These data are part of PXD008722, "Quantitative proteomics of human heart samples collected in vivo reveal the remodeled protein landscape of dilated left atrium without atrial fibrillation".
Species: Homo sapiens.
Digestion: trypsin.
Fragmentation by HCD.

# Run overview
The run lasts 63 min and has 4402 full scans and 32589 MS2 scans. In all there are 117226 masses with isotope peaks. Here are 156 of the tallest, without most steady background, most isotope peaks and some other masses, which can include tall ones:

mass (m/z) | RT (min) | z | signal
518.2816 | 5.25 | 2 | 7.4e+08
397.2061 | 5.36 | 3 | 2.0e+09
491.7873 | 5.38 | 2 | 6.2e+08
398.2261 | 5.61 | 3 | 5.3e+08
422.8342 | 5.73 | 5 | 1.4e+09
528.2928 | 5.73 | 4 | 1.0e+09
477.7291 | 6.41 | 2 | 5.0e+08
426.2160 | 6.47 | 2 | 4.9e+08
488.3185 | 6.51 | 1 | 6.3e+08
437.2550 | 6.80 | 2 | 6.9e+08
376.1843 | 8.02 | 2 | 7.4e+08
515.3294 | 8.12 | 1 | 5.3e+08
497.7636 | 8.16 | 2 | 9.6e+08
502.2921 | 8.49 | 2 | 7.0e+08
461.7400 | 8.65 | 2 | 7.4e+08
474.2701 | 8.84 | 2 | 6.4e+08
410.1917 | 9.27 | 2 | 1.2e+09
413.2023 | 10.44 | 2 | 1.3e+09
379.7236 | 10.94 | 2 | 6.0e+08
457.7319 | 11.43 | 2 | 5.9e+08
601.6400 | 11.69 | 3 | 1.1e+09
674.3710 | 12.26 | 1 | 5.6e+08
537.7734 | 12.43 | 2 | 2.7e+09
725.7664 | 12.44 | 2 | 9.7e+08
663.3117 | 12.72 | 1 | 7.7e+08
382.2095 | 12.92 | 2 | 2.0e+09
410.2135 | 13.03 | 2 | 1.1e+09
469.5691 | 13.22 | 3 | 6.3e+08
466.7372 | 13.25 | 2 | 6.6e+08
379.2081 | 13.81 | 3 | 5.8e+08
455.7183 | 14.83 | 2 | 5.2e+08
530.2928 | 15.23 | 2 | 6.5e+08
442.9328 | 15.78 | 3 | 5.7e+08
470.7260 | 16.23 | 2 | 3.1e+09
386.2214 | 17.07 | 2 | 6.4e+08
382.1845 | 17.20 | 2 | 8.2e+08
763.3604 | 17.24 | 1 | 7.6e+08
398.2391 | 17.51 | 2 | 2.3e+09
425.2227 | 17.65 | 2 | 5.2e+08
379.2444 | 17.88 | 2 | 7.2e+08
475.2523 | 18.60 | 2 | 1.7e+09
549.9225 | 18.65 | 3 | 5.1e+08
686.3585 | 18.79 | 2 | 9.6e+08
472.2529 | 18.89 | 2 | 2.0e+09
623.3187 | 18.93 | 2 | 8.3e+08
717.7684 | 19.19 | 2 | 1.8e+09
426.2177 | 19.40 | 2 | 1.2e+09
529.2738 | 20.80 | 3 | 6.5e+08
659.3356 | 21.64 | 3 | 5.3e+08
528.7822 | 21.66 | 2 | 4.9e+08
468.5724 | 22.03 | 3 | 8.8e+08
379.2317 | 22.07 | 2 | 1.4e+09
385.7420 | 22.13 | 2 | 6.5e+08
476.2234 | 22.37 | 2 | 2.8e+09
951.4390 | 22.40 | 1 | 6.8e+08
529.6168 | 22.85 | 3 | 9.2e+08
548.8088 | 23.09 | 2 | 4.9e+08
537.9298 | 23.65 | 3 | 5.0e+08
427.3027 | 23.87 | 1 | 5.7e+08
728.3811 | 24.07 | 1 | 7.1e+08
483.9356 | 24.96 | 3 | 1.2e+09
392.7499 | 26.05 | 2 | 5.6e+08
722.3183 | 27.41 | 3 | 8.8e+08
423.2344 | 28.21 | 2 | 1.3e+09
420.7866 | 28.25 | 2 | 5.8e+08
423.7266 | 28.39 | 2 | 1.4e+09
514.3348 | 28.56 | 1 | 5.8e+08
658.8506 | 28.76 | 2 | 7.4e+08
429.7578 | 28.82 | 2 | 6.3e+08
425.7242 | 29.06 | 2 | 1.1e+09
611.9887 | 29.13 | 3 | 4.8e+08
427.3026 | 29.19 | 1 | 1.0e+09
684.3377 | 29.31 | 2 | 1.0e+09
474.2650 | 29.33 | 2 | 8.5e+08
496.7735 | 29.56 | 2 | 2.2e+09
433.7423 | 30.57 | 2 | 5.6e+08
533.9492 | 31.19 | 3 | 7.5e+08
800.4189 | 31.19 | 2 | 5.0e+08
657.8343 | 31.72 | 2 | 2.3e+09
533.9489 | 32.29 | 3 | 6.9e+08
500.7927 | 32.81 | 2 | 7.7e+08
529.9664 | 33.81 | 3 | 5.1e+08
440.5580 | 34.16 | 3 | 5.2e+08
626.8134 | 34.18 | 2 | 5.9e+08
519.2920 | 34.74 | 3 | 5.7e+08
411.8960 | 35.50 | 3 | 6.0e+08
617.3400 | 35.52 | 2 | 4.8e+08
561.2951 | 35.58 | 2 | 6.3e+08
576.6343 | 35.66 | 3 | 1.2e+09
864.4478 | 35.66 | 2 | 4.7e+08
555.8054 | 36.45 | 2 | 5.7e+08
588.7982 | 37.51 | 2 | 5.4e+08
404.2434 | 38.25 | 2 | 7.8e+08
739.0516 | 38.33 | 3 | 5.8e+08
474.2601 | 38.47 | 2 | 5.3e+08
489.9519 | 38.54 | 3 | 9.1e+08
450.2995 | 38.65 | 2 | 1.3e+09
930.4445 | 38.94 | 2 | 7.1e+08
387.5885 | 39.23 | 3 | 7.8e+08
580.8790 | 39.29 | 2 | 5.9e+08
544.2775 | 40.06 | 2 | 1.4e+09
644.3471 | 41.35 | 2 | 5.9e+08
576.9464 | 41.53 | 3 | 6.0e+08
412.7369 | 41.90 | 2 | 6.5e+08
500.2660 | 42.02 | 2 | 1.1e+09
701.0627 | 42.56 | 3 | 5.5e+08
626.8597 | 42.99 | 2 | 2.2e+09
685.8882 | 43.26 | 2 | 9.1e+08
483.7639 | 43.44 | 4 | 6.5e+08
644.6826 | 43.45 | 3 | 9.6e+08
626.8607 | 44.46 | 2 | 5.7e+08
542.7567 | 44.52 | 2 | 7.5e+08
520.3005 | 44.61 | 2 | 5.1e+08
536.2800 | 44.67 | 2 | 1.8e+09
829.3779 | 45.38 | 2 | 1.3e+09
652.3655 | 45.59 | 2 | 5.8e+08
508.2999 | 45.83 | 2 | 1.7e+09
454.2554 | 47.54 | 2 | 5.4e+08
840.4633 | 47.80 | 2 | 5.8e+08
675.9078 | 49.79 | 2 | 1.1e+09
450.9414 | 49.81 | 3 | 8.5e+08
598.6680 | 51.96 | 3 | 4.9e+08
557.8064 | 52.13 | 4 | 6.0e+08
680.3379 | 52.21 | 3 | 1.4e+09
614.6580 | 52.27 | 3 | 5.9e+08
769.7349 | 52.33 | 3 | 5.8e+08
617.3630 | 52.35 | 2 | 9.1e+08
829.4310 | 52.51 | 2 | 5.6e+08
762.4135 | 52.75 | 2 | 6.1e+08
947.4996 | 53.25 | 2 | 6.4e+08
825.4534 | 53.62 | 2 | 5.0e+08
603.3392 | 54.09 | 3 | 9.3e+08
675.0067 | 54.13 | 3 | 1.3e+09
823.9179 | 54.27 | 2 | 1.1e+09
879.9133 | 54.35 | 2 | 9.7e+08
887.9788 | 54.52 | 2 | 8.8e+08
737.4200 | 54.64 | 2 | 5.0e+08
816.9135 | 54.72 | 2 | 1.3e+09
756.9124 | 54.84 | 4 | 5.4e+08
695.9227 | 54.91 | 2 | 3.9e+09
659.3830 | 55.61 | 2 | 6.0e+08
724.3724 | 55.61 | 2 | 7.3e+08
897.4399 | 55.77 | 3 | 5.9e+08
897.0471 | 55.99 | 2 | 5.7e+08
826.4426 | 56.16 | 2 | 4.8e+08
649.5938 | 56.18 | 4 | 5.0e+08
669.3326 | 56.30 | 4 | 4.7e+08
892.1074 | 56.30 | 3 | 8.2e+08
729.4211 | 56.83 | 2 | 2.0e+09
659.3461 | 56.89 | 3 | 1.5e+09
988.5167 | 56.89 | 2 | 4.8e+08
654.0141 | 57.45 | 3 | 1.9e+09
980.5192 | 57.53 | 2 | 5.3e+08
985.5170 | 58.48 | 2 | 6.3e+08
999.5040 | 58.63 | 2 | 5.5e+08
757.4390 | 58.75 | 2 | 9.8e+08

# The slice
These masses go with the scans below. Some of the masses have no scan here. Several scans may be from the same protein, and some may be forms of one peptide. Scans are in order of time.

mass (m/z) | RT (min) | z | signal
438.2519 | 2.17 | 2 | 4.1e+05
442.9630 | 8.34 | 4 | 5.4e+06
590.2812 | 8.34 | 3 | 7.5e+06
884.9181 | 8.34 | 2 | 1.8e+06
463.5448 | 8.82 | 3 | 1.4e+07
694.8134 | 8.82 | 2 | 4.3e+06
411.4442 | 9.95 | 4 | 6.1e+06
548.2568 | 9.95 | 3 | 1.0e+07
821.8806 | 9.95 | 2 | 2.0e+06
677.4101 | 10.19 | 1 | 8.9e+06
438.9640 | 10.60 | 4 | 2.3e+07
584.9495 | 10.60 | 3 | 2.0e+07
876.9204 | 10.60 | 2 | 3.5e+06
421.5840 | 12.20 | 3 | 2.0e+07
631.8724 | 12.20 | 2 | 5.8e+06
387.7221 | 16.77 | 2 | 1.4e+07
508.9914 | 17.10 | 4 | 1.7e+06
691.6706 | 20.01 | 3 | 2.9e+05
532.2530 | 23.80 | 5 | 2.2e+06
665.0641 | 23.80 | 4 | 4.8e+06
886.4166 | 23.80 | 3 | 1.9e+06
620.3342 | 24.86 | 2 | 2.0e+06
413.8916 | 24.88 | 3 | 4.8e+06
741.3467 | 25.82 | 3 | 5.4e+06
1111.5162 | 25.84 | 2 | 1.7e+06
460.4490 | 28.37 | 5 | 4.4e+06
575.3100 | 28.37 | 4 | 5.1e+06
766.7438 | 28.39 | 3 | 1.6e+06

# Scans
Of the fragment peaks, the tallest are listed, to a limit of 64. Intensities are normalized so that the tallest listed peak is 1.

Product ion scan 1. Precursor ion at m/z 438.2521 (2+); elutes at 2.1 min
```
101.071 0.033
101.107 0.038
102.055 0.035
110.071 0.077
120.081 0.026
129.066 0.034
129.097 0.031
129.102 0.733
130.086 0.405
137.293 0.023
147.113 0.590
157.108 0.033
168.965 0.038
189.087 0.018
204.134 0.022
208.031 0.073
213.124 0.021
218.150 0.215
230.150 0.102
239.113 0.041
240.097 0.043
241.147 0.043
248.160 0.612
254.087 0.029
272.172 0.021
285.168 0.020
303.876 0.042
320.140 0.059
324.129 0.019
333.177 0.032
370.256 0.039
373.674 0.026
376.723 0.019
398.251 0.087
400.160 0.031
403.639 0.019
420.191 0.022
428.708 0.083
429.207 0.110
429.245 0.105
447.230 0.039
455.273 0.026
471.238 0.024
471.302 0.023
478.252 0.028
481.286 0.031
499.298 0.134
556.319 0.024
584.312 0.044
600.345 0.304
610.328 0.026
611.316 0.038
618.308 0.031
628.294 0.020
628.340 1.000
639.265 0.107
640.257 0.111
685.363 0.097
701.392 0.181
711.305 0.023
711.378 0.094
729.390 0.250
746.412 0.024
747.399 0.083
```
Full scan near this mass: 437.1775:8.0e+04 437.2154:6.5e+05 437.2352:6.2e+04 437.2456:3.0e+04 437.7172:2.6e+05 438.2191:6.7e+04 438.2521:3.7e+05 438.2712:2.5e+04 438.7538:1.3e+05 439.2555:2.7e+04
Interpretation: RQITETK (0.95)
Source protein: Ras-associated and pleckstrin homology domains-containing protein 1 (RAPH1, Q70E73)
Labelled peaks:
```
101.071 0.033 immonium Q
101.107 0.038 immonium K
102.055 0.035 immonium E
110.071 0.077 unassigned
120.081 0.026 unassigned
129.066 0.034 unassigned
129.097 0.031 unassigned
129.102 0.733 y1-H2O
130.086 0.405 y1-NH3
137.293 0.023 unassigned
147.113 0.590 y1
157.108 0.033 unassigned
168.965 0.038 unassigned
189.087 0.018 unassigned
204.134 0.022 unassigned
208.031 0.073 unassigned
213.124 0.021 unassigned
218.150 0.215 unassigned
230.150 0.102 y2-H2O
239.113 0.041 unassigned
240.097 0.043 unassigned
241.147 0.043 b4-H2O^2+
248.160 0.612 y2
254.087 0.029 unassigned
272.172 0.021 unassigned
285.168 0.020 b2
303.876 0.042 unassigned
320.140 0.059 unassigned
324.129 0.019 unassigned
333.177 0.032 unassigned
370.256 0.039 a3
373.674 0.026 unassigned
376.723 0.019 unassigned
398.251 0.087 b3
400.160 0.031 unassigned
403.639 0.019 unassigned
420.191 0.022 unassigned
428.708 0.083 unassigned
429.207 0.110 unassigned
429.245 0.105 p-H2O^2+
447.230 0.039 unassigned
455.273 0.026 unassigned
471.238 0.024 unassigned
471.302 0.023 a4
478.252 0.028 y4
481.286 0.031 b4-H2O
499.298 0.134 b4
556.319 0.024 unassigned
584.312 0.044 unassigned
600.345 0.304 a5
610.328 0.026 b5-H2O
611.316 0.038 b5-NH3
618.308 0.031 unassigned
628.294 0.020 unassigned
628.340 1.000 b5
639.265 0.107 unassigned
640.257 0.111 unassigned
685.363 0.097 unassigned
701.392 0.181 a6
711.305 0.023 unassigned
711.378 0.094 b6-H2O
729.390 0.250 b6
746.412 0.024 unassigned
747.399 0.083 unassigned
```

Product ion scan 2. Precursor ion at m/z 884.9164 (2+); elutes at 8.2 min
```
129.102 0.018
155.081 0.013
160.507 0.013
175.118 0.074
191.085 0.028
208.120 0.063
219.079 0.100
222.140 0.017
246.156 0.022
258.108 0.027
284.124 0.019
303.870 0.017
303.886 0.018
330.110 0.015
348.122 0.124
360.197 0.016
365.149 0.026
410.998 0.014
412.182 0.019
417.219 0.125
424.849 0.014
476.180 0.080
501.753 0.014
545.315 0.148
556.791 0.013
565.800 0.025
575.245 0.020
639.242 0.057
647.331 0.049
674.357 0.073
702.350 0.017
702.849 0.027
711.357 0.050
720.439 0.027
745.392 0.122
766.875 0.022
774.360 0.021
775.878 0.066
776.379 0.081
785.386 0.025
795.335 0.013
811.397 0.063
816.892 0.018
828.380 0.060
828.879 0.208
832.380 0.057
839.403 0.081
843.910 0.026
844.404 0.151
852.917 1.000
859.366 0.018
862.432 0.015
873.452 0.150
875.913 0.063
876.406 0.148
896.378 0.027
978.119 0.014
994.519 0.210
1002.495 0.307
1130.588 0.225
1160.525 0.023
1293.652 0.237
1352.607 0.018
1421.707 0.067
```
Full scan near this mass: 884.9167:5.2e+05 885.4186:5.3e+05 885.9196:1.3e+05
Interpretation: M[+15.9949]AEQYKEQAEKGNAR (0.99)
Source protein: Myosin-11 (MYH11, P35749)
Labelled peaks:
```
129.102 0.018 unassigned
155.081 0.013 b2-CH4SO
160.507 0.013 unassigned
175.118 0.074 y1
191.085 0.028 a2
208.120 0.063 unassigned
219.079 0.100 b2
222.140 0.017 unassigned
246.156 0.022 y2
258.108 0.027 internal EQ
284.124 0.019 b3-CH4SO
303.870 0.017 unassigned
303.886 0.018 unassigned
330.110 0.015 b3-H2O
348.122 0.124 b3
360.197 0.016 y3
365.149 0.026 unassigned
410.998 0.014 unassigned
412.182 0.019 b4-CH4SO
417.219 0.125 y4
424.849 0.014 unassigned
476.180 0.080 b4
501.753 0.014 y9^2+
545.315 0.148 y5
556.791 0.013 y10-H2O^2+
565.800 0.025 y10^2+
575.245 0.020 b5-CH4SO
639.242 0.057 b5
647.331 0.049 y11^2+
674.357 0.073 y6
702.350 0.017 y12-H2O^2+
702.849 0.027 y12-NH3^2+
711.357 0.050 y12^2+
720.439 0.027 unassigned
745.392 0.122 y7
766.875 0.022 y13-H2O^2+
774.360 0.021 unassigned
775.878 0.066 y13^2+
776.379 0.081 y13^2+ M+1
785.386 0.025 unassigned
795.335 0.013 unassigned
811.397 0.063 y14^2+
816.892 0.018 unassigned
828.380 0.060 unassigned
828.879 0.208 unassigned
832.380 0.057 b7-CH4SO
839.403 0.081 unassigned
843.910 0.026 unassigned
844.404 0.151 unassigned
852.917 1.000 p-CH4SO^2+
859.366 0.018 unassigned
862.432 0.015 unassigned
873.452 0.150 y8
875.913 0.063 p-H2O^2+
876.406 0.148 p-NH3^2+
896.378 0.027 b7
978.119 0.014 unassigned
994.519 0.210 unassigned
1002.495 0.307 y9
1130.588 0.225 y10
1160.525 0.023 b10-CH4SO
1293.652 0.237 y11
1352.607 0.018 b11
1421.707 0.067 y12
```

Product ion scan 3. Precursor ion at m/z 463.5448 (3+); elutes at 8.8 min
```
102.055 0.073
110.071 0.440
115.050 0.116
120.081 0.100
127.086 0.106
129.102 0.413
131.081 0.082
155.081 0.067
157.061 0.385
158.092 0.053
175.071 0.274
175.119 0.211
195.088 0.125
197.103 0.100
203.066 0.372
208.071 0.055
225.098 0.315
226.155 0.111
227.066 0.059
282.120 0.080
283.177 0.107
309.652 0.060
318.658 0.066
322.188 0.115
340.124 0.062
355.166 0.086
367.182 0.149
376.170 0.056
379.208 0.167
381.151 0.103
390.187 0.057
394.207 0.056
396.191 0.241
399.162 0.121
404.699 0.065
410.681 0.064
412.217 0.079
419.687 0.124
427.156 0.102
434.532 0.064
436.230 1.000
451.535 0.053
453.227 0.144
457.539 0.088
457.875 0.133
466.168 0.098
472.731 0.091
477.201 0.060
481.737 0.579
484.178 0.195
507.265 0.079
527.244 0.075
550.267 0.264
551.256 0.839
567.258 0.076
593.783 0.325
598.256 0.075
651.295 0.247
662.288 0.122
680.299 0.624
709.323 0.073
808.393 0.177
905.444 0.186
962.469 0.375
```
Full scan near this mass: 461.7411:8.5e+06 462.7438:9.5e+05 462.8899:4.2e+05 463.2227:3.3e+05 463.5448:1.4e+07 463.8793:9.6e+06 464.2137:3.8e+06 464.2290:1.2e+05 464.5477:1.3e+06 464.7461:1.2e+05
Interpretation: SDSHGPKEDGGFR (0.99)
Source protein: Cytoskeleton-associated protein 4 (CKAP4, Q07065)
Labelled peaks:
```
102.055 0.073 immonium E
110.071 0.440 immonium H
115.050 0.116 internal GG
120.081 0.100 immonium F
127.086 0.106 internal GP-CO
129.102 0.413 unassigned
131.081 0.082 unassigned
155.081 0.067 internal GP
157.061 0.385 unassigned
158.092 0.053 y1-NH3
175.071 0.274 a2
175.119 0.211 y1
195.088 0.125 internal HG
197.103 0.100 internal SH-CO
203.066 0.372 b2
208.071 0.055 unassigned
225.098 0.315 internal SH
226.155 0.111 internal PK
227.066 0.059 unassigned
282.120 0.080 internal SHG
283.177 0.107 internal GPK
309.652 0.060 unassigned
318.658 0.066 unassigned
322.188 0.115 y2
340.124 0.062 internal DSH
355.166 0.086 b7^2+
367.182 0.149 y10^3+
376.170 0.056 unassigned
379.208 0.167 y3
381.151 0.103 unassigned
390.187 0.057 unassigned
394.207 0.056 unassigned
396.191 0.241 y7-NH3^2+
399.162 0.121 a4
404.699 0.065 y7^2+
410.681 0.064 b8-H2O^2+
412.217 0.079 internal GPKE
419.687 0.124 b8^2+
427.156 0.102 b4
434.532 0.064 y12^3+
436.230 1.000 y4
451.535 0.053 unassigned
453.227 0.144 y8^2+
457.539 0.088 p-H2O^3+
457.875 0.133 p-H2O^3+ M+1
466.168 0.098 b5-H2O
472.731 0.091 y9-H2O^2+
477.201 0.060 b9^2+
481.737 0.579 y9^2+
484.178 0.195 b5
507.265 0.079 unassigned
527.244 0.075 internal PKEDG
550.267 0.264 y10^2+
551.256 0.839 y5
567.258 0.076 unassigned
593.783 0.325 y11^2+
598.256 0.075 unassigned
651.295 0.247 y12^2+
662.288 0.122 y6-H2O
680.299 0.624 y6
709.323 0.073 b7
808.393 0.177 y7
905.444 0.186 y8
962.469 0.375 y9
```

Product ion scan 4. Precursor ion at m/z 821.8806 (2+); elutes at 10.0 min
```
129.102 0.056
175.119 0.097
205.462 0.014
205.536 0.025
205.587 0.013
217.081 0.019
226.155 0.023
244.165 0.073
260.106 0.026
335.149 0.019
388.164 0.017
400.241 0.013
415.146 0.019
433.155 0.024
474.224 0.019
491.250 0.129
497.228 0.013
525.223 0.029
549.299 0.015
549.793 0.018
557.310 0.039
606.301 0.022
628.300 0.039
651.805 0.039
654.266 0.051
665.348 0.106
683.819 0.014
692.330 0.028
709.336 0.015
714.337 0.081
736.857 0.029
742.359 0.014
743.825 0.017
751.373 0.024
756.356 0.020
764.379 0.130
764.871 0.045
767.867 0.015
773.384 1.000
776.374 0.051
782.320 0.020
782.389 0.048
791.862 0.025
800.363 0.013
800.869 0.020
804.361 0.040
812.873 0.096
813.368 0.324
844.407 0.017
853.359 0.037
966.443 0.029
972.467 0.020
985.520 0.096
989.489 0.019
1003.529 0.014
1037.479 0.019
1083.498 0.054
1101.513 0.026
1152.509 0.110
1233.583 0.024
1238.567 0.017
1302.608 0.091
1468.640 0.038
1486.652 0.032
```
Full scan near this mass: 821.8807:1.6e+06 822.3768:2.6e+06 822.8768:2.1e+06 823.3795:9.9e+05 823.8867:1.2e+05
Interpretation: MQQHEQALADC[+57.0215]RR (0.99)
Source protein: E3 ubiquitin-protein ligase CHIP (STUB1, Q9UNE7)
Labelled peaks:
```
129.102 0.056 unassigned
175.119 0.097 y1
205.462 0.014 unassigned
205.536 0.025 unassigned
205.587 0.013 unassigned
217.081 0.019 unassigned
226.155 0.023 unassigned
244.165 0.073 unassigned
260.106 0.026 b2
335.149 0.019 unassigned
388.164 0.017 b3
400.241 0.013 unassigned
415.146 0.019 unassigned
433.155 0.024 unassigned
474.224 0.019 y3-NH3
491.250 0.129 y3
497.228 0.013 a4
525.223 0.029 b4
549.299 0.015 unassigned
549.793 0.018 unassigned
557.310 0.039 unassigned
606.301 0.022 unassigned
628.300 0.039 y10^2+
651.805 0.039 unassigned
654.266 0.051 b5
665.348 0.106 unassigned
683.819 0.014 y11-NH3^2+
692.330 0.028 y11^2+
709.336 0.015 unassigned
714.337 0.081 unassigned
736.857 0.029 unassigned
742.359 0.014 unassigned
743.825 0.017 unassigned
751.373 0.024 unassigned
756.356 0.020 y12^2+
764.379 0.130 unassigned
764.871 0.045 unassigned
767.867 0.015 unassigned
773.384 1.000 unassigned
776.374 0.051 unassigned
782.320 0.020 b6
782.389 0.048 unassigned
791.862 0.025 unassigned
800.363 0.013 unassigned
800.869 0.020 unassigned
804.361 0.040 unassigned
812.873 0.096 p-H2O^2+
813.368 0.324 p-NH3^2+
844.407 0.017 y7-NH3
853.359 0.037 b7
966.443 0.029 b8
972.467 0.020 y8-NH3
985.520 0.096 unassigned
989.489 0.019 y8
1003.529 0.014 unassigned
1037.479 0.019 b9
1083.498 0.054 unassigned
1101.513 0.026 y9-NH3
1152.509 0.110 b10
1233.583 0.024 unassigned
1238.567 0.017 y10-NH3
1302.608 0.091 unassigned
1468.640 0.038 b12
1486.652 0.032 unassigned
```

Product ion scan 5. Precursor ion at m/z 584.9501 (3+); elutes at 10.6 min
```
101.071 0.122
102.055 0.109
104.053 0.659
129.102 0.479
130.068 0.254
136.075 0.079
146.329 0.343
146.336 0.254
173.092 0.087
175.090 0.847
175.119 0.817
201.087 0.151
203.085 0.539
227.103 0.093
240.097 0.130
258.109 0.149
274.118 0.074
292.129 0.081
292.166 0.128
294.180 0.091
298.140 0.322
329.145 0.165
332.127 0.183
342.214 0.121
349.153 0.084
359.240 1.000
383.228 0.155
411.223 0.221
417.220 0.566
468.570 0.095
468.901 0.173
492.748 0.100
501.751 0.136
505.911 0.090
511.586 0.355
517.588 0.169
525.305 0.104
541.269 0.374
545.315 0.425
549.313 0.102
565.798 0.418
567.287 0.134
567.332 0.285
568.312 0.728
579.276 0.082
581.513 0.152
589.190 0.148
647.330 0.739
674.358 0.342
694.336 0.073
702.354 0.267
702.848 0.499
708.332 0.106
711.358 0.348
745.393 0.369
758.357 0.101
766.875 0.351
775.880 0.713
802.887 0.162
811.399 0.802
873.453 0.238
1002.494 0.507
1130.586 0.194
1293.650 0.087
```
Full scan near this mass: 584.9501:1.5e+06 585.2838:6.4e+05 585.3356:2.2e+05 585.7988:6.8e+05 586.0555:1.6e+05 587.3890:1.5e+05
Relative to scan 2, this peptide measures about 15.99 Da lighter. The peaks in common include that scan's y9^2+, y10, y10^2+, y11, y11^2+, y12^2+, y13^2+ and y14^2+. Moved by the same mass: that scan's b2 to 203.09, b3 to 332.13.
Interpretation: MAEQYKEQAEKGNAR (0.99)
Source protein: Myosin-11 (MYH11, P35749)
Labelled peaks:
```
101.071 0.122 immonium Q
102.055 0.109 immonium E
104.053 0.659 immonium M
129.102 0.479 unassigned
130.068 0.254 unassigned
136.075 0.079 immonium Y
146.329 0.343 unassigned
146.336 0.254 unassigned
173.092 0.087 internal AE-CO
175.090 0.847 a2
175.119 0.817 y1
201.087 0.151 internal AE
203.085 0.539 b2
227.103 0.093 unassigned
240.097 0.130 internal EQ-H2O
258.109 0.149 internal EQ
274.118 0.074 unassigned
292.129 0.081 internal QY
292.166 0.128 internal YK
294.180 0.091 unassigned
298.140 0.322 unassigned
329.145 0.165 internal AEQ
332.127 0.183 b3
342.214 0.121 unassigned
349.153 0.084 unassigned
359.240 1.000 unassigned
383.228 0.155 unassigned
411.223 0.221 unassigned
417.220 0.566 y4
468.570 0.095 unassigned
468.901 0.173 unassigned
492.748 0.100 y9-H2O^2+
501.751 0.136 y9^2+
505.911 0.090 unassigned
511.586 0.355 unassigned
517.588 0.169 y13^3+
525.305 0.104 unassigned
541.269 0.374 y14^3+
545.315 0.425 y5
549.313 0.102 unassigned
565.798 0.418 y10^2+
567.287 0.134 unassigned
567.332 0.285 unassigned
568.312 0.728 unassigned
579.276 0.082 p-NH3^3+
581.513 0.152 unassigned
589.190 0.148 unassigned
647.330 0.739 y11^2+
674.358 0.342 y6
694.336 0.073 unassigned
702.354 0.267 y12-H2O^2+
702.848 0.499 y12-NH3^2+
708.332 0.106 unassigned
711.358 0.348 y12^2+
745.393 0.369 y7
758.357 0.101 unassigned
766.875 0.351 y13-H2O^2+
775.880 0.713 y13^2+
802.887 0.162 y14-NH3^2+
811.399 0.802 y14^2+
873.453 0.238 y8
1002.494 0.507 y9
1130.586 0.194 y10
1293.650 0.087 y11
```

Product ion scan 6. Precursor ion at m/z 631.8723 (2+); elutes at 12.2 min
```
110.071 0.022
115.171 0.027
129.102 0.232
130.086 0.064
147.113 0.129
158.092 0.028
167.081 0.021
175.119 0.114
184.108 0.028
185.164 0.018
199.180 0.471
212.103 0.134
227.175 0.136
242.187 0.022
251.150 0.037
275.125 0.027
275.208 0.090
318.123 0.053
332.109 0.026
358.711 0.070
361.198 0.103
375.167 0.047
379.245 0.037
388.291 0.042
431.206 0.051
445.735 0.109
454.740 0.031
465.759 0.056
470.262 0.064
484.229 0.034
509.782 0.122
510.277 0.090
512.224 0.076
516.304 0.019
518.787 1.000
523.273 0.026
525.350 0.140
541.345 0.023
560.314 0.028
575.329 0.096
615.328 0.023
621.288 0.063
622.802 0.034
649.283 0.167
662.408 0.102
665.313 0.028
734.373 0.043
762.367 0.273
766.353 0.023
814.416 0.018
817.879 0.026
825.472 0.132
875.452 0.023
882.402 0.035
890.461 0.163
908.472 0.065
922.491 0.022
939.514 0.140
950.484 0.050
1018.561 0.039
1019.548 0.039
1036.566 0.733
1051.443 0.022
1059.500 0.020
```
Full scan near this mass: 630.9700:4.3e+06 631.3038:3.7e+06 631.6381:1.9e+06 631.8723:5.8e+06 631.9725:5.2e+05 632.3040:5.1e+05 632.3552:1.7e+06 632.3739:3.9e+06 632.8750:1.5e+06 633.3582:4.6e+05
Interpretation: ILPNYHHLKK (0.99)
Source protein: Dynactin subunit 6 (DCTN6, O00399)
Labelled peaks:
```
110.071 0.022 immonium H
115.171 0.027 unassigned
129.102 0.232 y1-H2O
130.086 0.064 y1-NH3
147.113 0.129 y1
158.092 0.028 unassigned
167.081 0.021 unassigned
175.119 0.114 unassigned
184.108 0.028 internal PN-CO
185.164 0.018 unassigned
199.180 0.471 a2
212.103 0.134 internal PN
227.175 0.136 b2
242.187 0.022 internal LK
251.150 0.037 internal HL
275.125 0.027 internal HH
275.208 0.090 y2
318.123 0.053 unassigned
332.109 0.026 unassigned
358.711 0.070 unassigned
361.198 0.103 unassigned
375.167 0.047 internal PNY
379.245 0.037 internal HLK
388.291 0.042 y3
431.206 0.051 unassigned
445.735 0.109 unassigned
454.740 0.031 unassigned
465.759 0.056 unassigned
470.262 0.064 y7^2+
484.229 0.034 unassigned
509.782 0.122 unassigned
510.277 0.090 y8-NH3^2+
512.224 0.076 internal PNYH
516.304 0.019 internal HHLK
518.787 1.000 y8^2+
523.273 0.026 unassigned
525.350 0.140 y4
541.345 0.023 unassigned
560.314 0.028 unassigned
575.329 0.096 y9^2+
615.328 0.023 unassigned
621.288 0.063 unassigned
622.802 0.034 unassigned
649.283 0.167 internal PNYHH
662.408 0.102 y5
665.313 0.028 unassigned
734.373 0.043 unassigned
762.367 0.273 internal PNYHHL
766.353 0.023 unassigned
814.416 0.018 unassigned
817.879 0.026 unassigned
825.472 0.132 y6
875.452 0.023 b7
882.402 0.035 unassigned
890.461 0.163 unassigned
908.472 0.065 unassigned
922.491 0.022 y7-NH3
939.514 0.140 y7
950.484 0.050 unassigned
1018.561 0.039 unassigned
1019.548 0.039 y8-NH3
1036.566 0.733 y8
1051.443 0.022 unassigned
1059.500 0.020 unassigned
```

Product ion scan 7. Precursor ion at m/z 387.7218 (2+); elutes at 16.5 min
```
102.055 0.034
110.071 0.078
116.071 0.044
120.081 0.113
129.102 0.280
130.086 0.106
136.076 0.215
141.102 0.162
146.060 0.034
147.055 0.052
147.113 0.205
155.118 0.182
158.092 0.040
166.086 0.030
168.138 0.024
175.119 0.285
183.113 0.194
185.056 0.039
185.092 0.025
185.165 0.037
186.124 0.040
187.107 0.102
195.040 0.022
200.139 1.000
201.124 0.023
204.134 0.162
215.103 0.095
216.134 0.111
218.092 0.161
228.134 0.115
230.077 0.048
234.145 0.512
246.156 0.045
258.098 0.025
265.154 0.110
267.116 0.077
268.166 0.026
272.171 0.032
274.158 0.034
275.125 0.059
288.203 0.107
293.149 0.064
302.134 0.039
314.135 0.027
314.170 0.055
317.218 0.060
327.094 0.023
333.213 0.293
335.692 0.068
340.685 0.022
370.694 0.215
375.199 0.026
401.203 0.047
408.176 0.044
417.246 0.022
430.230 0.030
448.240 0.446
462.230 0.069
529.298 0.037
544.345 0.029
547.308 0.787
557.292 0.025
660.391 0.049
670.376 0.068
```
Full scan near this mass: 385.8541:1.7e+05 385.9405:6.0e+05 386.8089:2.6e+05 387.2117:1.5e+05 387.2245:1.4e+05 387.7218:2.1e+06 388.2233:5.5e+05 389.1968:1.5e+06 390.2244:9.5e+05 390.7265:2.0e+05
Interpretation: NIVDVSK (0.99)
Source protein: Magnesium-dependent phosphatase 1 (MDP1, Q86V88)
Labelled peaks:
```
102.055 0.034 unassigned
110.071 0.078 unassigned
116.071 0.044 unassigned
120.081 0.113 unassigned
129.102 0.280 y1-H2O
130.086 0.106 y1-NH3
136.076 0.215 unassigned
141.102 0.162 unassigned
146.060 0.034 unassigned
147.055 0.052 unassigned
147.113 0.205 y1
155.118 0.182 unassigned
158.092 0.040 unassigned
166.086 0.030 unassigned
168.138 0.024 unassigned
175.119 0.285 unassigned
183.113 0.194 unassigned
185.056 0.039 unassigned
185.092 0.025 unassigned
185.165 0.037 unassigned
186.124 0.040 unassigned
187.107 0.102 internal VS
195.040 0.022 unassigned
200.139 1.000 a2
201.124 0.023 unassigned
204.134 0.162 unassigned
215.103 0.095 internal VD
216.134 0.111 y2-H2O
218.092 0.161 unassigned
228.134 0.115 b2
230.077 0.048 unassigned
234.145 0.512 y2
246.156 0.045 unassigned
258.098 0.025 unassigned
265.154 0.110 y5-H2O^2+
267.116 0.077 unassigned
268.166 0.026 unassigned
272.171 0.032 unassigned
274.158 0.034 y5^2+
275.125 0.059 unassigned
288.203 0.107 unassigned
293.149 0.064 unassigned
302.134 0.039 internal DVS
314.135 0.027 unassigned
314.170 0.055 internal VDV
317.218 0.060 unassigned
327.094 0.023 unassigned
333.213 0.293 y3
335.692 0.068 unassigned
340.685 0.022 unassigned
370.694 0.215 unassigned
375.199 0.026 unassigned
401.203 0.047 internal VDVS
408.176 0.044 unassigned
417.246 0.022 unassigned
430.230 0.030 y4-H2O
448.240 0.446 y4
462.230 0.069 unassigned
529.298 0.037 y5-H2O
544.345 0.029 unassigned
547.308 0.787 y5
557.292 0.025 unassigned
660.391 0.049 y6
670.376 0.068 unassigned
```

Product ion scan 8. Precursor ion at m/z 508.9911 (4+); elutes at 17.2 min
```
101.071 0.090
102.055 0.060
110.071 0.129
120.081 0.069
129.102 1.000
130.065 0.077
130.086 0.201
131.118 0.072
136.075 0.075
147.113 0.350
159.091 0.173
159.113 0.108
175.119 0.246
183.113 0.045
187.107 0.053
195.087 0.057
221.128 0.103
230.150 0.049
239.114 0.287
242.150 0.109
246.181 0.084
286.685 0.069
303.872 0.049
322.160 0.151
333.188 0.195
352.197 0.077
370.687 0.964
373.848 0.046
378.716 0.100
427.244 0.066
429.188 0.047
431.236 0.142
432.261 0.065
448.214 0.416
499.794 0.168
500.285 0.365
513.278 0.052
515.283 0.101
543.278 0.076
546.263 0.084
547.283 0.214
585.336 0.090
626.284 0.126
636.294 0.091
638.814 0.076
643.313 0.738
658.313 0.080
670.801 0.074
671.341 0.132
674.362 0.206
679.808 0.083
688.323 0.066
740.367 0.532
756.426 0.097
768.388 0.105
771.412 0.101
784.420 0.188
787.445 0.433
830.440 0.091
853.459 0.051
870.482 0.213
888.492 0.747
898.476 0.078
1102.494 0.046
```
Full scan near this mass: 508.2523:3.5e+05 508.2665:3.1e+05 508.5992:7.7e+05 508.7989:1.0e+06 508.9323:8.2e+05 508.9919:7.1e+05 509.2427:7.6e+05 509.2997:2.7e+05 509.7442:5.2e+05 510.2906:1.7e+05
Interpretation: THLENN[+0.9840]RFGGSGSQVDSAR (0.45); else THLEN[+0.9840]NRFGGSGSQVDSAR (0.40)
Source protein: 26S proteasome non-ATPase regulatory subunit 2 (PSMD2, Q13200), if the peptide is right
Labelled peaks (best match):
```
101.071 0.090 immonium Q
102.055 0.060 immonium E
110.071 0.129 immonium H
120.081 0.069 immonium F
129.102 1.000 unassigned
130.065 0.077 unassigned
130.086 0.201 unassigned
131.118 0.072 unassigned
136.075 0.075 unassigned
147.113 0.350 unassigned
159.091 0.173 unassigned
159.113 0.108 unassigned
175.119 0.246 y1
183.113 0.045 unassigned
187.107 0.053 unassigned
195.087 0.057 unassigned
221.128 0.103 unassigned
230.150 0.049 unassigned
239.114 0.287 b2
242.150 0.109 unassigned
246.181 0.084 unassigned
286.685 0.069 unassigned
303.872 0.049 unassigned
322.160 0.151 unassigned
333.188 0.195 y3
352.197 0.077 b3
370.687 0.964 unassigned
373.848 0.046 unassigned
378.716 0.100 unassigned
427.244 0.066 unassigned
429.188 0.047 unassigned
431.236 0.142 unassigned
432.261 0.065 unassigned
448.214 0.416 y4
499.794 0.168 unassigned
500.285 0.365 unassigned
513.278 0.052 unassigned
515.283 0.101 unassigned
543.278 0.076 unassigned
546.263 0.084 unassigned
547.283 0.214 y5
585.336 0.090 unassigned
626.284 0.126 unassigned
636.294 0.091 b12^2+
638.814 0.076 unassigned
643.313 0.738 unassigned
658.313 0.080 y6-NH3
670.801 0.074 b13-H2O^2+
671.341 0.132 unassigned
674.362 0.206 unassigned
679.808 0.083 b13^2+
688.323 0.066 unassigned
740.367 0.532 unassigned
756.426 0.097 unassigned
768.388 0.105 unassigned
771.412 0.101 unassigned
784.420 0.188 unassigned
787.445 0.433 unassigned
830.440 0.091 unassigned
853.459 0.051 unassigned
870.482 0.213 unassigned
888.492 0.747 unassigned
898.476 0.078 unassigned
1102.494 0.046 unassigned
```

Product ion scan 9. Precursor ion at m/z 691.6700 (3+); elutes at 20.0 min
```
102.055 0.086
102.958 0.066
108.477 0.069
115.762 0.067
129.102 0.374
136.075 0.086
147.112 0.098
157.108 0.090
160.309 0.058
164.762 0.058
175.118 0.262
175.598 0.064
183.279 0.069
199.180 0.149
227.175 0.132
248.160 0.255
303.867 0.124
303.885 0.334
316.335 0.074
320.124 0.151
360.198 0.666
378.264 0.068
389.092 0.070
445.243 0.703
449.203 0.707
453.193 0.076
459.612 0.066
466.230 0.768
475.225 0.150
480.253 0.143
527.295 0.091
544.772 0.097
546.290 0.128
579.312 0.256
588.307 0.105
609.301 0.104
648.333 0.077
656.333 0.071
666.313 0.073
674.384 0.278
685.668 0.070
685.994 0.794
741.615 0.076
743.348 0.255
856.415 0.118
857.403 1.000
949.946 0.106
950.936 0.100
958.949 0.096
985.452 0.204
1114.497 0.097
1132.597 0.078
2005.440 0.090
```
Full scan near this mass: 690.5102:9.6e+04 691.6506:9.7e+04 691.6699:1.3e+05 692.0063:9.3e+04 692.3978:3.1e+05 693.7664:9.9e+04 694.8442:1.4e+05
Interpretation: RQLEEAEEESQRIN[+0.9840]ANR (0.99)
Source protein: Myosin-11 (MYH11, P35749)
Labelled peaks:
```
102.055 0.086 immonium E
102.958 0.066 unassigned
108.477 0.069 unassigned
115.762 0.067 unassigned
129.102 0.374 unassigned
136.075 0.086 unassigned
147.112 0.098 unassigned
157.108 0.090 y1-H2O
160.309 0.058 unassigned
164.762 0.058 unassigned
175.118 0.262 y1
175.598 0.064 unassigned
183.279 0.069 unassigned
199.180 0.149 unassigned
227.175 0.132 unassigned
248.160 0.255 unassigned
303.867 0.124 unassigned
303.885 0.334 unassigned
316.335 0.074 unassigned
320.124 0.151 unassigned
360.198 0.666 y3
378.264 0.068 unassigned
389.092 0.070 unassigned
445.243 0.703 unassigned
449.203 0.707 unassigned
453.193 0.076 unassigned
459.612 0.066 unassigned
466.230 0.768 unassigned
475.225 0.150 y4
480.253 0.143 y8^2+
527.295 0.091 b4
544.772 0.097 y9^2+
546.290 0.128 unassigned
579.312 0.256 unassigned
588.307 0.105 y5
609.301 0.104 y10^2+
648.333 0.077 unassigned
656.333 0.071 b5
666.313 0.073 unassigned
674.384 0.278 unassigned
685.668 0.070 p-H2O^3+
685.994 0.794 p-NH3^3+
741.615 0.076 unassigned
743.348 0.255 b12^2+
856.415 0.118 b7
857.403 1.000 b14^2+
949.946 0.106 b16^2+
950.936 0.100 unassigned
958.949 0.096 y16^2+
985.452 0.204 b8
1114.497 0.097 b9
1132.597 0.078 unassigned
2005.440 0.090 unassigned
```

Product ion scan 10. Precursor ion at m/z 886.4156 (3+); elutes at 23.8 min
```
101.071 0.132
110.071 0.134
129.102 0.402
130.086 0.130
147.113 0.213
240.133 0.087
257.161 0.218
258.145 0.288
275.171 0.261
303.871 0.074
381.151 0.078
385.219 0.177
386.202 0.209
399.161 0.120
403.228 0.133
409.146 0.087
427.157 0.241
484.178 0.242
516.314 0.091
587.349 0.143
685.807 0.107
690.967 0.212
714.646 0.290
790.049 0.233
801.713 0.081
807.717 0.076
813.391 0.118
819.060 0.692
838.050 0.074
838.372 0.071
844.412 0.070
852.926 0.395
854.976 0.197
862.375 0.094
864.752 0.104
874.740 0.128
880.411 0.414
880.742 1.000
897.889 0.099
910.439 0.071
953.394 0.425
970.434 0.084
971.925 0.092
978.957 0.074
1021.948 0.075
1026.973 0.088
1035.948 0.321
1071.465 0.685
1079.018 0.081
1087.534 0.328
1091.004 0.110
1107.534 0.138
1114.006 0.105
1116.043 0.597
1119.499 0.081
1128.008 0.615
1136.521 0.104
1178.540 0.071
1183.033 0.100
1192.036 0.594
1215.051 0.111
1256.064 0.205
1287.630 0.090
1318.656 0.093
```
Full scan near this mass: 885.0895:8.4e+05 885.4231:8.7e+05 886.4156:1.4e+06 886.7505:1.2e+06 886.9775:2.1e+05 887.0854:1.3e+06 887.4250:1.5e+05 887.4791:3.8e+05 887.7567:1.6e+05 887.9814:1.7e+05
Against scan 3, the neutral mass is about 1268.61 Da heavier. Recurring here: scan 3's b4 and b5. Moved by the same mass, divided by the ion's charge: that scan's y8^2+ to 1087.53 (y19^2+ here), y9^2+ to 1116.04 (y20^2+ here), y10^3+ to 790.05 (y21^3+ here).
Interpretation: SDSHGPKEDGGFRHSEAFEALQQK (0.99)
Source protein: Cytoskeleton-associated protein 4 (CKAP4, Q07065)
Labelled peaks:
```
101.071 0.132 immonium Q
110.071 0.134 immonium H
129.102 0.402 y1-H2O
130.086 0.130 y1-NH3
147.113 0.213 y1
240.133 0.087 unassigned
257.161 0.218 y2-H2O
258.145 0.288 y2-NH3
275.171 0.261 y2
303.871 0.074 unassigned
381.151 0.078 unassigned
385.219 0.177 y3-H2O
386.202 0.209 y3-NH3
399.161 0.120 a4
403.228 0.133 y3
409.146 0.087 b4-H2O
427.157 0.241 b4
484.178 0.242 b5
516.314 0.091 y4
587.349 0.143 y5
685.807 0.107 b13^2+
690.967 0.212 unassigned
714.646 0.290 unassigned
790.049 0.233 y21^3+
801.713 0.081 unassigned
807.717 0.076 unassigned
813.391 0.118 unassigned
819.060 0.692 y22^3+
838.050 0.074 unassigned
838.372 0.071 b8
844.412 0.070 y15-NH3^2+
852.926 0.395 y15^2+
854.976 0.197 unassigned
862.375 0.094 b16^2+
864.752 0.104 unassigned
874.740 0.128 unassigned
880.411 0.414 p-H2O^3+
880.742 1.000 p-NH3^3+
897.889 0.099 b17^2+
910.439 0.071 y16^2+
953.394 0.425 b9
970.434 0.084 unassigned
971.925 0.092 unassigned
978.957 0.074 unassigned
1021.948 0.075 unassigned
1026.973 0.088 unassigned
1035.948 0.321 b19^2+
1071.465 0.685 b20^2+
1079.018 0.081 y19-NH3^2+
1087.534 0.328 y19^2+
1091.004 0.110 unassigned
1107.534 0.138 y20-NH3^2+
1114.006 0.105 unassigned
1116.043 0.597 y20^2+
1119.499 0.081 b21-NH3^2+
1128.008 0.615 b21^2+
1136.521 0.104 unassigned
1178.540 0.071 unassigned
1183.033 0.100 b22-H2O^2+
1192.036 0.594 b22^2+
1215.051 0.111 unassigned
1256.064 0.205 b23^2+
1287.630 0.090 y11
1318.656 0.093 unassigned
```

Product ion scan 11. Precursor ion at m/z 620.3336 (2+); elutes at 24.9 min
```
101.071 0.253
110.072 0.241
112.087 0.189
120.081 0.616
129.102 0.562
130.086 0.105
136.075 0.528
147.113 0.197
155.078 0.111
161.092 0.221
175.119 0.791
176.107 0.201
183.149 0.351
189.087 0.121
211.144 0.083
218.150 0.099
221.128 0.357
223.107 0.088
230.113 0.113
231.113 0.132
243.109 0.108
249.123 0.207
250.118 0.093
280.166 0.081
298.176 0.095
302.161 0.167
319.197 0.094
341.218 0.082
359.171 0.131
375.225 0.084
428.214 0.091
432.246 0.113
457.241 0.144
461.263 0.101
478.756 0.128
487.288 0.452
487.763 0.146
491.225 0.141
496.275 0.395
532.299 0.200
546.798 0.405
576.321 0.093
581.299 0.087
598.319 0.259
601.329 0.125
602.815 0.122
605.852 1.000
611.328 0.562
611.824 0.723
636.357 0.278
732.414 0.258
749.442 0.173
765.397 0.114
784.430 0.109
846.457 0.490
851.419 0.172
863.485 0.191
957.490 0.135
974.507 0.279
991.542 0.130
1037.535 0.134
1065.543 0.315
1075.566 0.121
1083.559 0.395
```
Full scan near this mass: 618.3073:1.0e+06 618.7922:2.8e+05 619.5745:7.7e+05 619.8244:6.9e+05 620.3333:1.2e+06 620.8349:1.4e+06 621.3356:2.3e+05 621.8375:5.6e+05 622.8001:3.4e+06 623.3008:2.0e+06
Interpretation: FTQNLSAFRR (0.99)
Source protein: Exportin-7 (XPO7, Q9UIA9)
Labelled peaks:
```
101.071 0.253 immonium Q
110.072 0.241 unassigned
112.087 0.189 immonium R-NH3
120.081 0.616 immonium F
129.102 0.562 unassigned
130.086 0.105 unassigned
136.075 0.528 unassigned
147.113 0.197 unassigned
155.078 0.111 unassigned
161.092 0.221 unassigned
175.119 0.791 y1
176.107 0.201 unassigned
183.149 0.351 unassigned
189.087 0.121 unassigned
211.144 0.083 unassigned
218.150 0.099 unassigned
221.128 0.357 a2
223.107 0.088 unassigned
230.113 0.113 internal TQ
231.113 0.132 b2-H2O
243.109 0.108 internal QN
249.123 0.207 b2
250.118 0.093 unassigned
280.166 0.081 unassigned
298.176 0.095 unassigned
302.161 0.167 unassigned
319.197 0.094 unassigned
341.218 0.082 unassigned
359.171 0.131 b3-H2O
375.225 0.084 y6^2+
428.214 0.091 unassigned
432.246 0.113 y7^2+
457.241 0.144 internal TQNL
461.263 0.101 y3-NH3
478.756 0.128 unassigned
487.288 0.452 unassigned
487.763 0.146 y8-NH3^2+
491.225 0.141 b4
496.275 0.395 y8^2+
532.299 0.200 y4-NH3
546.798 0.405 y9^2+
576.321 0.093 unassigned
581.299 0.087 unassigned
598.319 0.259 unassigned
601.329 0.125 unassigned
602.815 0.122 unassigned
605.852 1.000 unassigned
611.328 0.562 p-H2O^2+
611.824 0.723 p-NH3^2+
636.357 0.278 y5
732.414 0.258 y6-NH3
749.442 0.173 y6
765.397 0.114 unassigned
784.430 0.109 unassigned
846.457 0.490 y7-NH3
851.419 0.172 unassigned
863.485 0.191 y7
957.490 0.135 unassigned
974.507 0.279 unassigned
991.542 0.130 y8
1037.535 0.134 unassigned
1065.543 0.315 b9
1075.566 0.121 y9-NH3
1083.559 0.395 unassigned
```

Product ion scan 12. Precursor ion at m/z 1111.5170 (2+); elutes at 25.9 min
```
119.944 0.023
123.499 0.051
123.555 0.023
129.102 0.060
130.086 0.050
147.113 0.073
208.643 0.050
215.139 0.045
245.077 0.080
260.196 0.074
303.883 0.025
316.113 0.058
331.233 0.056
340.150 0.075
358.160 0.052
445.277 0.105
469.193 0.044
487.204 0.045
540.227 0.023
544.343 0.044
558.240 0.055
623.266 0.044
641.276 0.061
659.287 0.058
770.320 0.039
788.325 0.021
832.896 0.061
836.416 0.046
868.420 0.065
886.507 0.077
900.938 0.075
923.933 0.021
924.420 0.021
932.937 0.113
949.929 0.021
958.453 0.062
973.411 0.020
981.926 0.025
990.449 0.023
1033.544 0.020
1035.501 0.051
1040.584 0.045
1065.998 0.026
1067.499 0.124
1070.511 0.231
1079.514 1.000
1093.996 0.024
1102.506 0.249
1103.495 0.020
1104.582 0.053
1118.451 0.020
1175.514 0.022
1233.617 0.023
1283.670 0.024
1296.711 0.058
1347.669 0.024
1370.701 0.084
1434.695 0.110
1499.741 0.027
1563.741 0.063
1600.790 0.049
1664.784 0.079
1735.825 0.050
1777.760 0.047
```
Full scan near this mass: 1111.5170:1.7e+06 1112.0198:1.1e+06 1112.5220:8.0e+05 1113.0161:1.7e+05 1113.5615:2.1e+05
Interpretation: ELDEATESNEAM[+15.9949]GREVNALK (0.99)
Source protein: Myosin-11 (MYH11, P35749)
Labelled peaks:
```
119.944 0.023 unassigned
123.499 0.051 unassigned
123.555 0.023 unassigned
129.102 0.060 y1-H2O
130.086 0.050 y1-NH3
147.113 0.073 y1
208.643 0.050 unassigned
215.139 0.045 a2
245.077 0.080 internal DE
260.196 0.074 y2
303.883 0.025 unassigned
316.113 0.058 internal DEA
331.233 0.056 y3
340.150 0.075 b3-H2O
358.160 0.052 b3
445.277 0.105 y4
469.193 0.044 b4-H2O
487.204 0.045 b4
540.227 0.023 b5-H2O
544.343 0.044 y5
558.240 0.055 b5
623.266 0.044 unassigned
641.276 0.061 b6-H2O
659.287 0.058 b6
770.320 0.039 b7-H2O
788.325 0.021 b7
832.896 0.061 y15^2+
836.416 0.046 y16-CH4SO^2+
868.420 0.065 y16^2+
886.507 0.077 y8
900.938 0.075 y17-CH4SO^2+
923.933 0.021 y17-H2O^2+
924.420 0.021 y17-NH3^2+
932.937 0.113 y17^2+
949.929 0.021 unassigned
958.453 0.062 y18-CH4SO^2+
973.411 0.020 b18-NH3^2+
981.926 0.025 b18^2+
990.449 0.023 y18^2+
1033.544 0.020 y9
1035.501 0.051 unassigned
1040.584 0.045 y10-CH4SO
1065.998 0.026 unassigned
1067.499 0.124 unassigned
1070.511 0.231 unassigned
1079.514 1.000 p-CH4SO^2+
1093.996 0.024 unassigned
1102.506 0.249 p-H2O^2+
1103.495 0.020 unassigned
1104.582 0.053 y10
1118.451 0.020 b10
1175.514 0.022 unassigned
1233.617 0.023 y11
1283.670 0.024 y12-CH4SO
1296.711 0.058 unassigned
1347.669 0.024 y12
1370.701 0.084 y13-CH4SO
1434.695 0.110 y13
1499.741 0.027 y14-CH4SO
1563.741 0.063 y14
1600.790 0.049 y15-CH4SO
1664.784 0.079 y15
1735.825 0.050 y16
1777.760 0.047 b16
```

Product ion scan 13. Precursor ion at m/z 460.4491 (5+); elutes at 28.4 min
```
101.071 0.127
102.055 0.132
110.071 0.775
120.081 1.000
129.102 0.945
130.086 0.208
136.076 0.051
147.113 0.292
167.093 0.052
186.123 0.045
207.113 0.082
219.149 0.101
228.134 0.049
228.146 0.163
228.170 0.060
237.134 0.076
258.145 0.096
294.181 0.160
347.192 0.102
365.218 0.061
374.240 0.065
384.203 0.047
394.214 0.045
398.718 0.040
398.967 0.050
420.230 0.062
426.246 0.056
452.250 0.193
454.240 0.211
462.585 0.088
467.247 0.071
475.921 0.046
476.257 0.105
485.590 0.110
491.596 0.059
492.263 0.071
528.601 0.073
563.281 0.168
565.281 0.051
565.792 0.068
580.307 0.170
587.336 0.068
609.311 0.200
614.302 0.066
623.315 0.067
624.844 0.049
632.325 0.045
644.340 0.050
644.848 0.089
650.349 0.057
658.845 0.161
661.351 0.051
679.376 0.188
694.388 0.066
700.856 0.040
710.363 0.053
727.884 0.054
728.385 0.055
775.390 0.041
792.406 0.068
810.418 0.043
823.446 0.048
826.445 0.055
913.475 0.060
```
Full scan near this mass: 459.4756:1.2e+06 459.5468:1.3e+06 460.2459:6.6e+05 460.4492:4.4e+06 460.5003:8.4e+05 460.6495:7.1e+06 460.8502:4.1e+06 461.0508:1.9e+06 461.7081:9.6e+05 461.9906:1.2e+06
Interpretation: VKFVHTSVHGVGHSFVQSAFK (0.99)
Source protein: Phosphopentomutase (PGM2, Q96G03)
Labelled peaks:
```
101.071 0.127 immonium Q
102.055 0.132 unassigned
110.071 0.775 immonium H
120.081 1.000 immonium F
129.102 0.945 y1-H2O
130.086 0.208 y1-NH3
136.076 0.051 unassigned
147.113 0.292 y1
167.093 0.052 unassigned
186.123 0.045 unassigned
207.113 0.082 unassigned
219.149 0.101 unassigned
228.134 0.049 internal VQ
228.146 0.163 unassigned
228.170 0.060 b2
237.134 0.076 internal VH
258.145 0.096 unassigned
294.181 0.160 y2
347.192 0.102 unassigned
365.218 0.061 y3
374.240 0.065 unassigned
384.203 0.047 internal FVH
394.214 0.045 unassigned
398.718 0.040 unassigned
398.967 0.050 unassigned
420.230 0.062 unassigned
426.246 0.056 unassigned
452.250 0.193 y4
454.240 0.211 unassigned
462.585 0.088 b13^3+
467.247 0.071 unassigned
475.921 0.046 unassigned
476.257 0.105 unassigned
485.590 0.110 unassigned
491.596 0.059 b14^3+
492.263 0.071 unassigned
528.601 0.073 unassigned
563.281 0.168 unassigned
565.281 0.051 unassigned
565.792 0.068 unassigned
580.307 0.170 y5
587.336 0.068 unassigned
609.311 0.200 unassigned
614.302 0.066 unassigned
623.315 0.067 y12-H2O^2+
624.844 0.049 b12^2+
632.325 0.045 y12^2+
644.340 0.050 unassigned
644.848 0.089 unassigned
650.349 0.057 unassigned
658.845 0.161 unassigned
661.351 0.051 unassigned
679.376 0.188 y6
694.388 0.066 unassigned
700.856 0.040 y13^2+
710.363 0.053 unassigned
727.884 0.054 b14-H2O^2+
728.385 0.055 b14-H2O^2+ M+1
775.390 0.041 unassigned
792.406 0.068 unassigned
810.418 0.043 b15^2+
823.446 0.048 unassigned
826.445 0.055 y7
913.475 0.060 y8
```

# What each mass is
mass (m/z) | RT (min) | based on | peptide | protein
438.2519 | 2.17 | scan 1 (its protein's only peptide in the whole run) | RQITETK | RAPH1 (rests on one peptide)
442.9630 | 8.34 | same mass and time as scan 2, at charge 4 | M[+15.9949]AEQYKEQAEKGNAR | MYH11
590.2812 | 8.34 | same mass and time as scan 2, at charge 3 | M[+15.9949]AEQYKEQAEKGNAR | MYH11
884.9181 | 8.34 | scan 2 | M[+15.9949]AEQYKEQAEKGNAR | MYH11
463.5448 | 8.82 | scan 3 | SDSHGPKEDGGFR | CKAP4
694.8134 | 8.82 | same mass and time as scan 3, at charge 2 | SDSHGPKEDGGFR | CKAP4
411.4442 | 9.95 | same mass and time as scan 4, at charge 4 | MQQHEQALADC[+57.0215]RR | STUB1
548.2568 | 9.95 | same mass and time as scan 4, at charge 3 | MQQHEQALADC[+57.0215]RR | STUB1
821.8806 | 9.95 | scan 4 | MQQHEQALADC[+57.0215]RR | STUB1
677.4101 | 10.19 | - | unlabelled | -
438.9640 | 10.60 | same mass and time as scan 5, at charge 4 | MAEQYKEQAEKGNAR | MYH11
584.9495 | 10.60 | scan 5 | MAEQYKEQAEKGNAR | MYH11
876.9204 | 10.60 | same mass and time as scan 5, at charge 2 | MAEQYKEQAEKGNAR | MYH11
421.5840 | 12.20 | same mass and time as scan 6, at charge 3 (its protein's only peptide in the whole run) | ILPNYHHLKK | DCTN6 (rests on one peptide)
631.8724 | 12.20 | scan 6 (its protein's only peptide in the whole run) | ILPNYHHLKK | DCTN6 (rests on one peptide)
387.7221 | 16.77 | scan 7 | NIVDVSK | MDP1
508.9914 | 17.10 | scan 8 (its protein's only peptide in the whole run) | THLENN[+0.9840]RFGGSGSQVDSAR (only a guess) | PSMD2, if the peptide is right (rests on one peptide)
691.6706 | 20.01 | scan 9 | RQLEEAEEESQRIN[+0.9840]ANR | MYH11
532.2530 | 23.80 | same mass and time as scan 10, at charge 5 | SDSHGPKEDGGFRHSEAFEALQQK | CKAP4
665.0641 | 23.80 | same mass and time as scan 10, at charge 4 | SDSHGPKEDGGFRHSEAFEALQQK | CKAP4
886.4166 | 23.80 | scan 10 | SDSHGPKEDGGFRHSEAFEALQQK | CKAP4
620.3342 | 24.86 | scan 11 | FTQNLSAFRR | XPO7
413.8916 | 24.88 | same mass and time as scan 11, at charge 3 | FTQNLSAFRR | XPO7
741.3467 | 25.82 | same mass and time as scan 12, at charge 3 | ELDEATESNEAM[+15.9949]GREVNALK | MYH11
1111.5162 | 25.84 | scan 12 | ELDEATESNEAM[+15.9949]GREVNALK | MYH11
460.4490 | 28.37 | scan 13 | VKFVHTSVHGVGHSFVQSAFK | PGM2
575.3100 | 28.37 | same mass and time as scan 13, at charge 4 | VKFVHTSVHGVGHSFVQSAFK | PGM2
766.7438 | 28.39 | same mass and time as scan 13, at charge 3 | VKFVHTSVHGVGHSFVQSAFK | PGM2

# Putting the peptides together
- Scans 2, 5, 9 and 12: 3 peptides of Myosin-11 (MYH11, P35749). These scans cover residues 1864-1878, 1884-1900 and 1906-1925 of its 1972 residues.
- Scans 3 and 10: 2 peptides of Cytoskeleton-associated protein 4 (CKAP4, Q07065). These scans cover residues 382-405 of its 602 residues.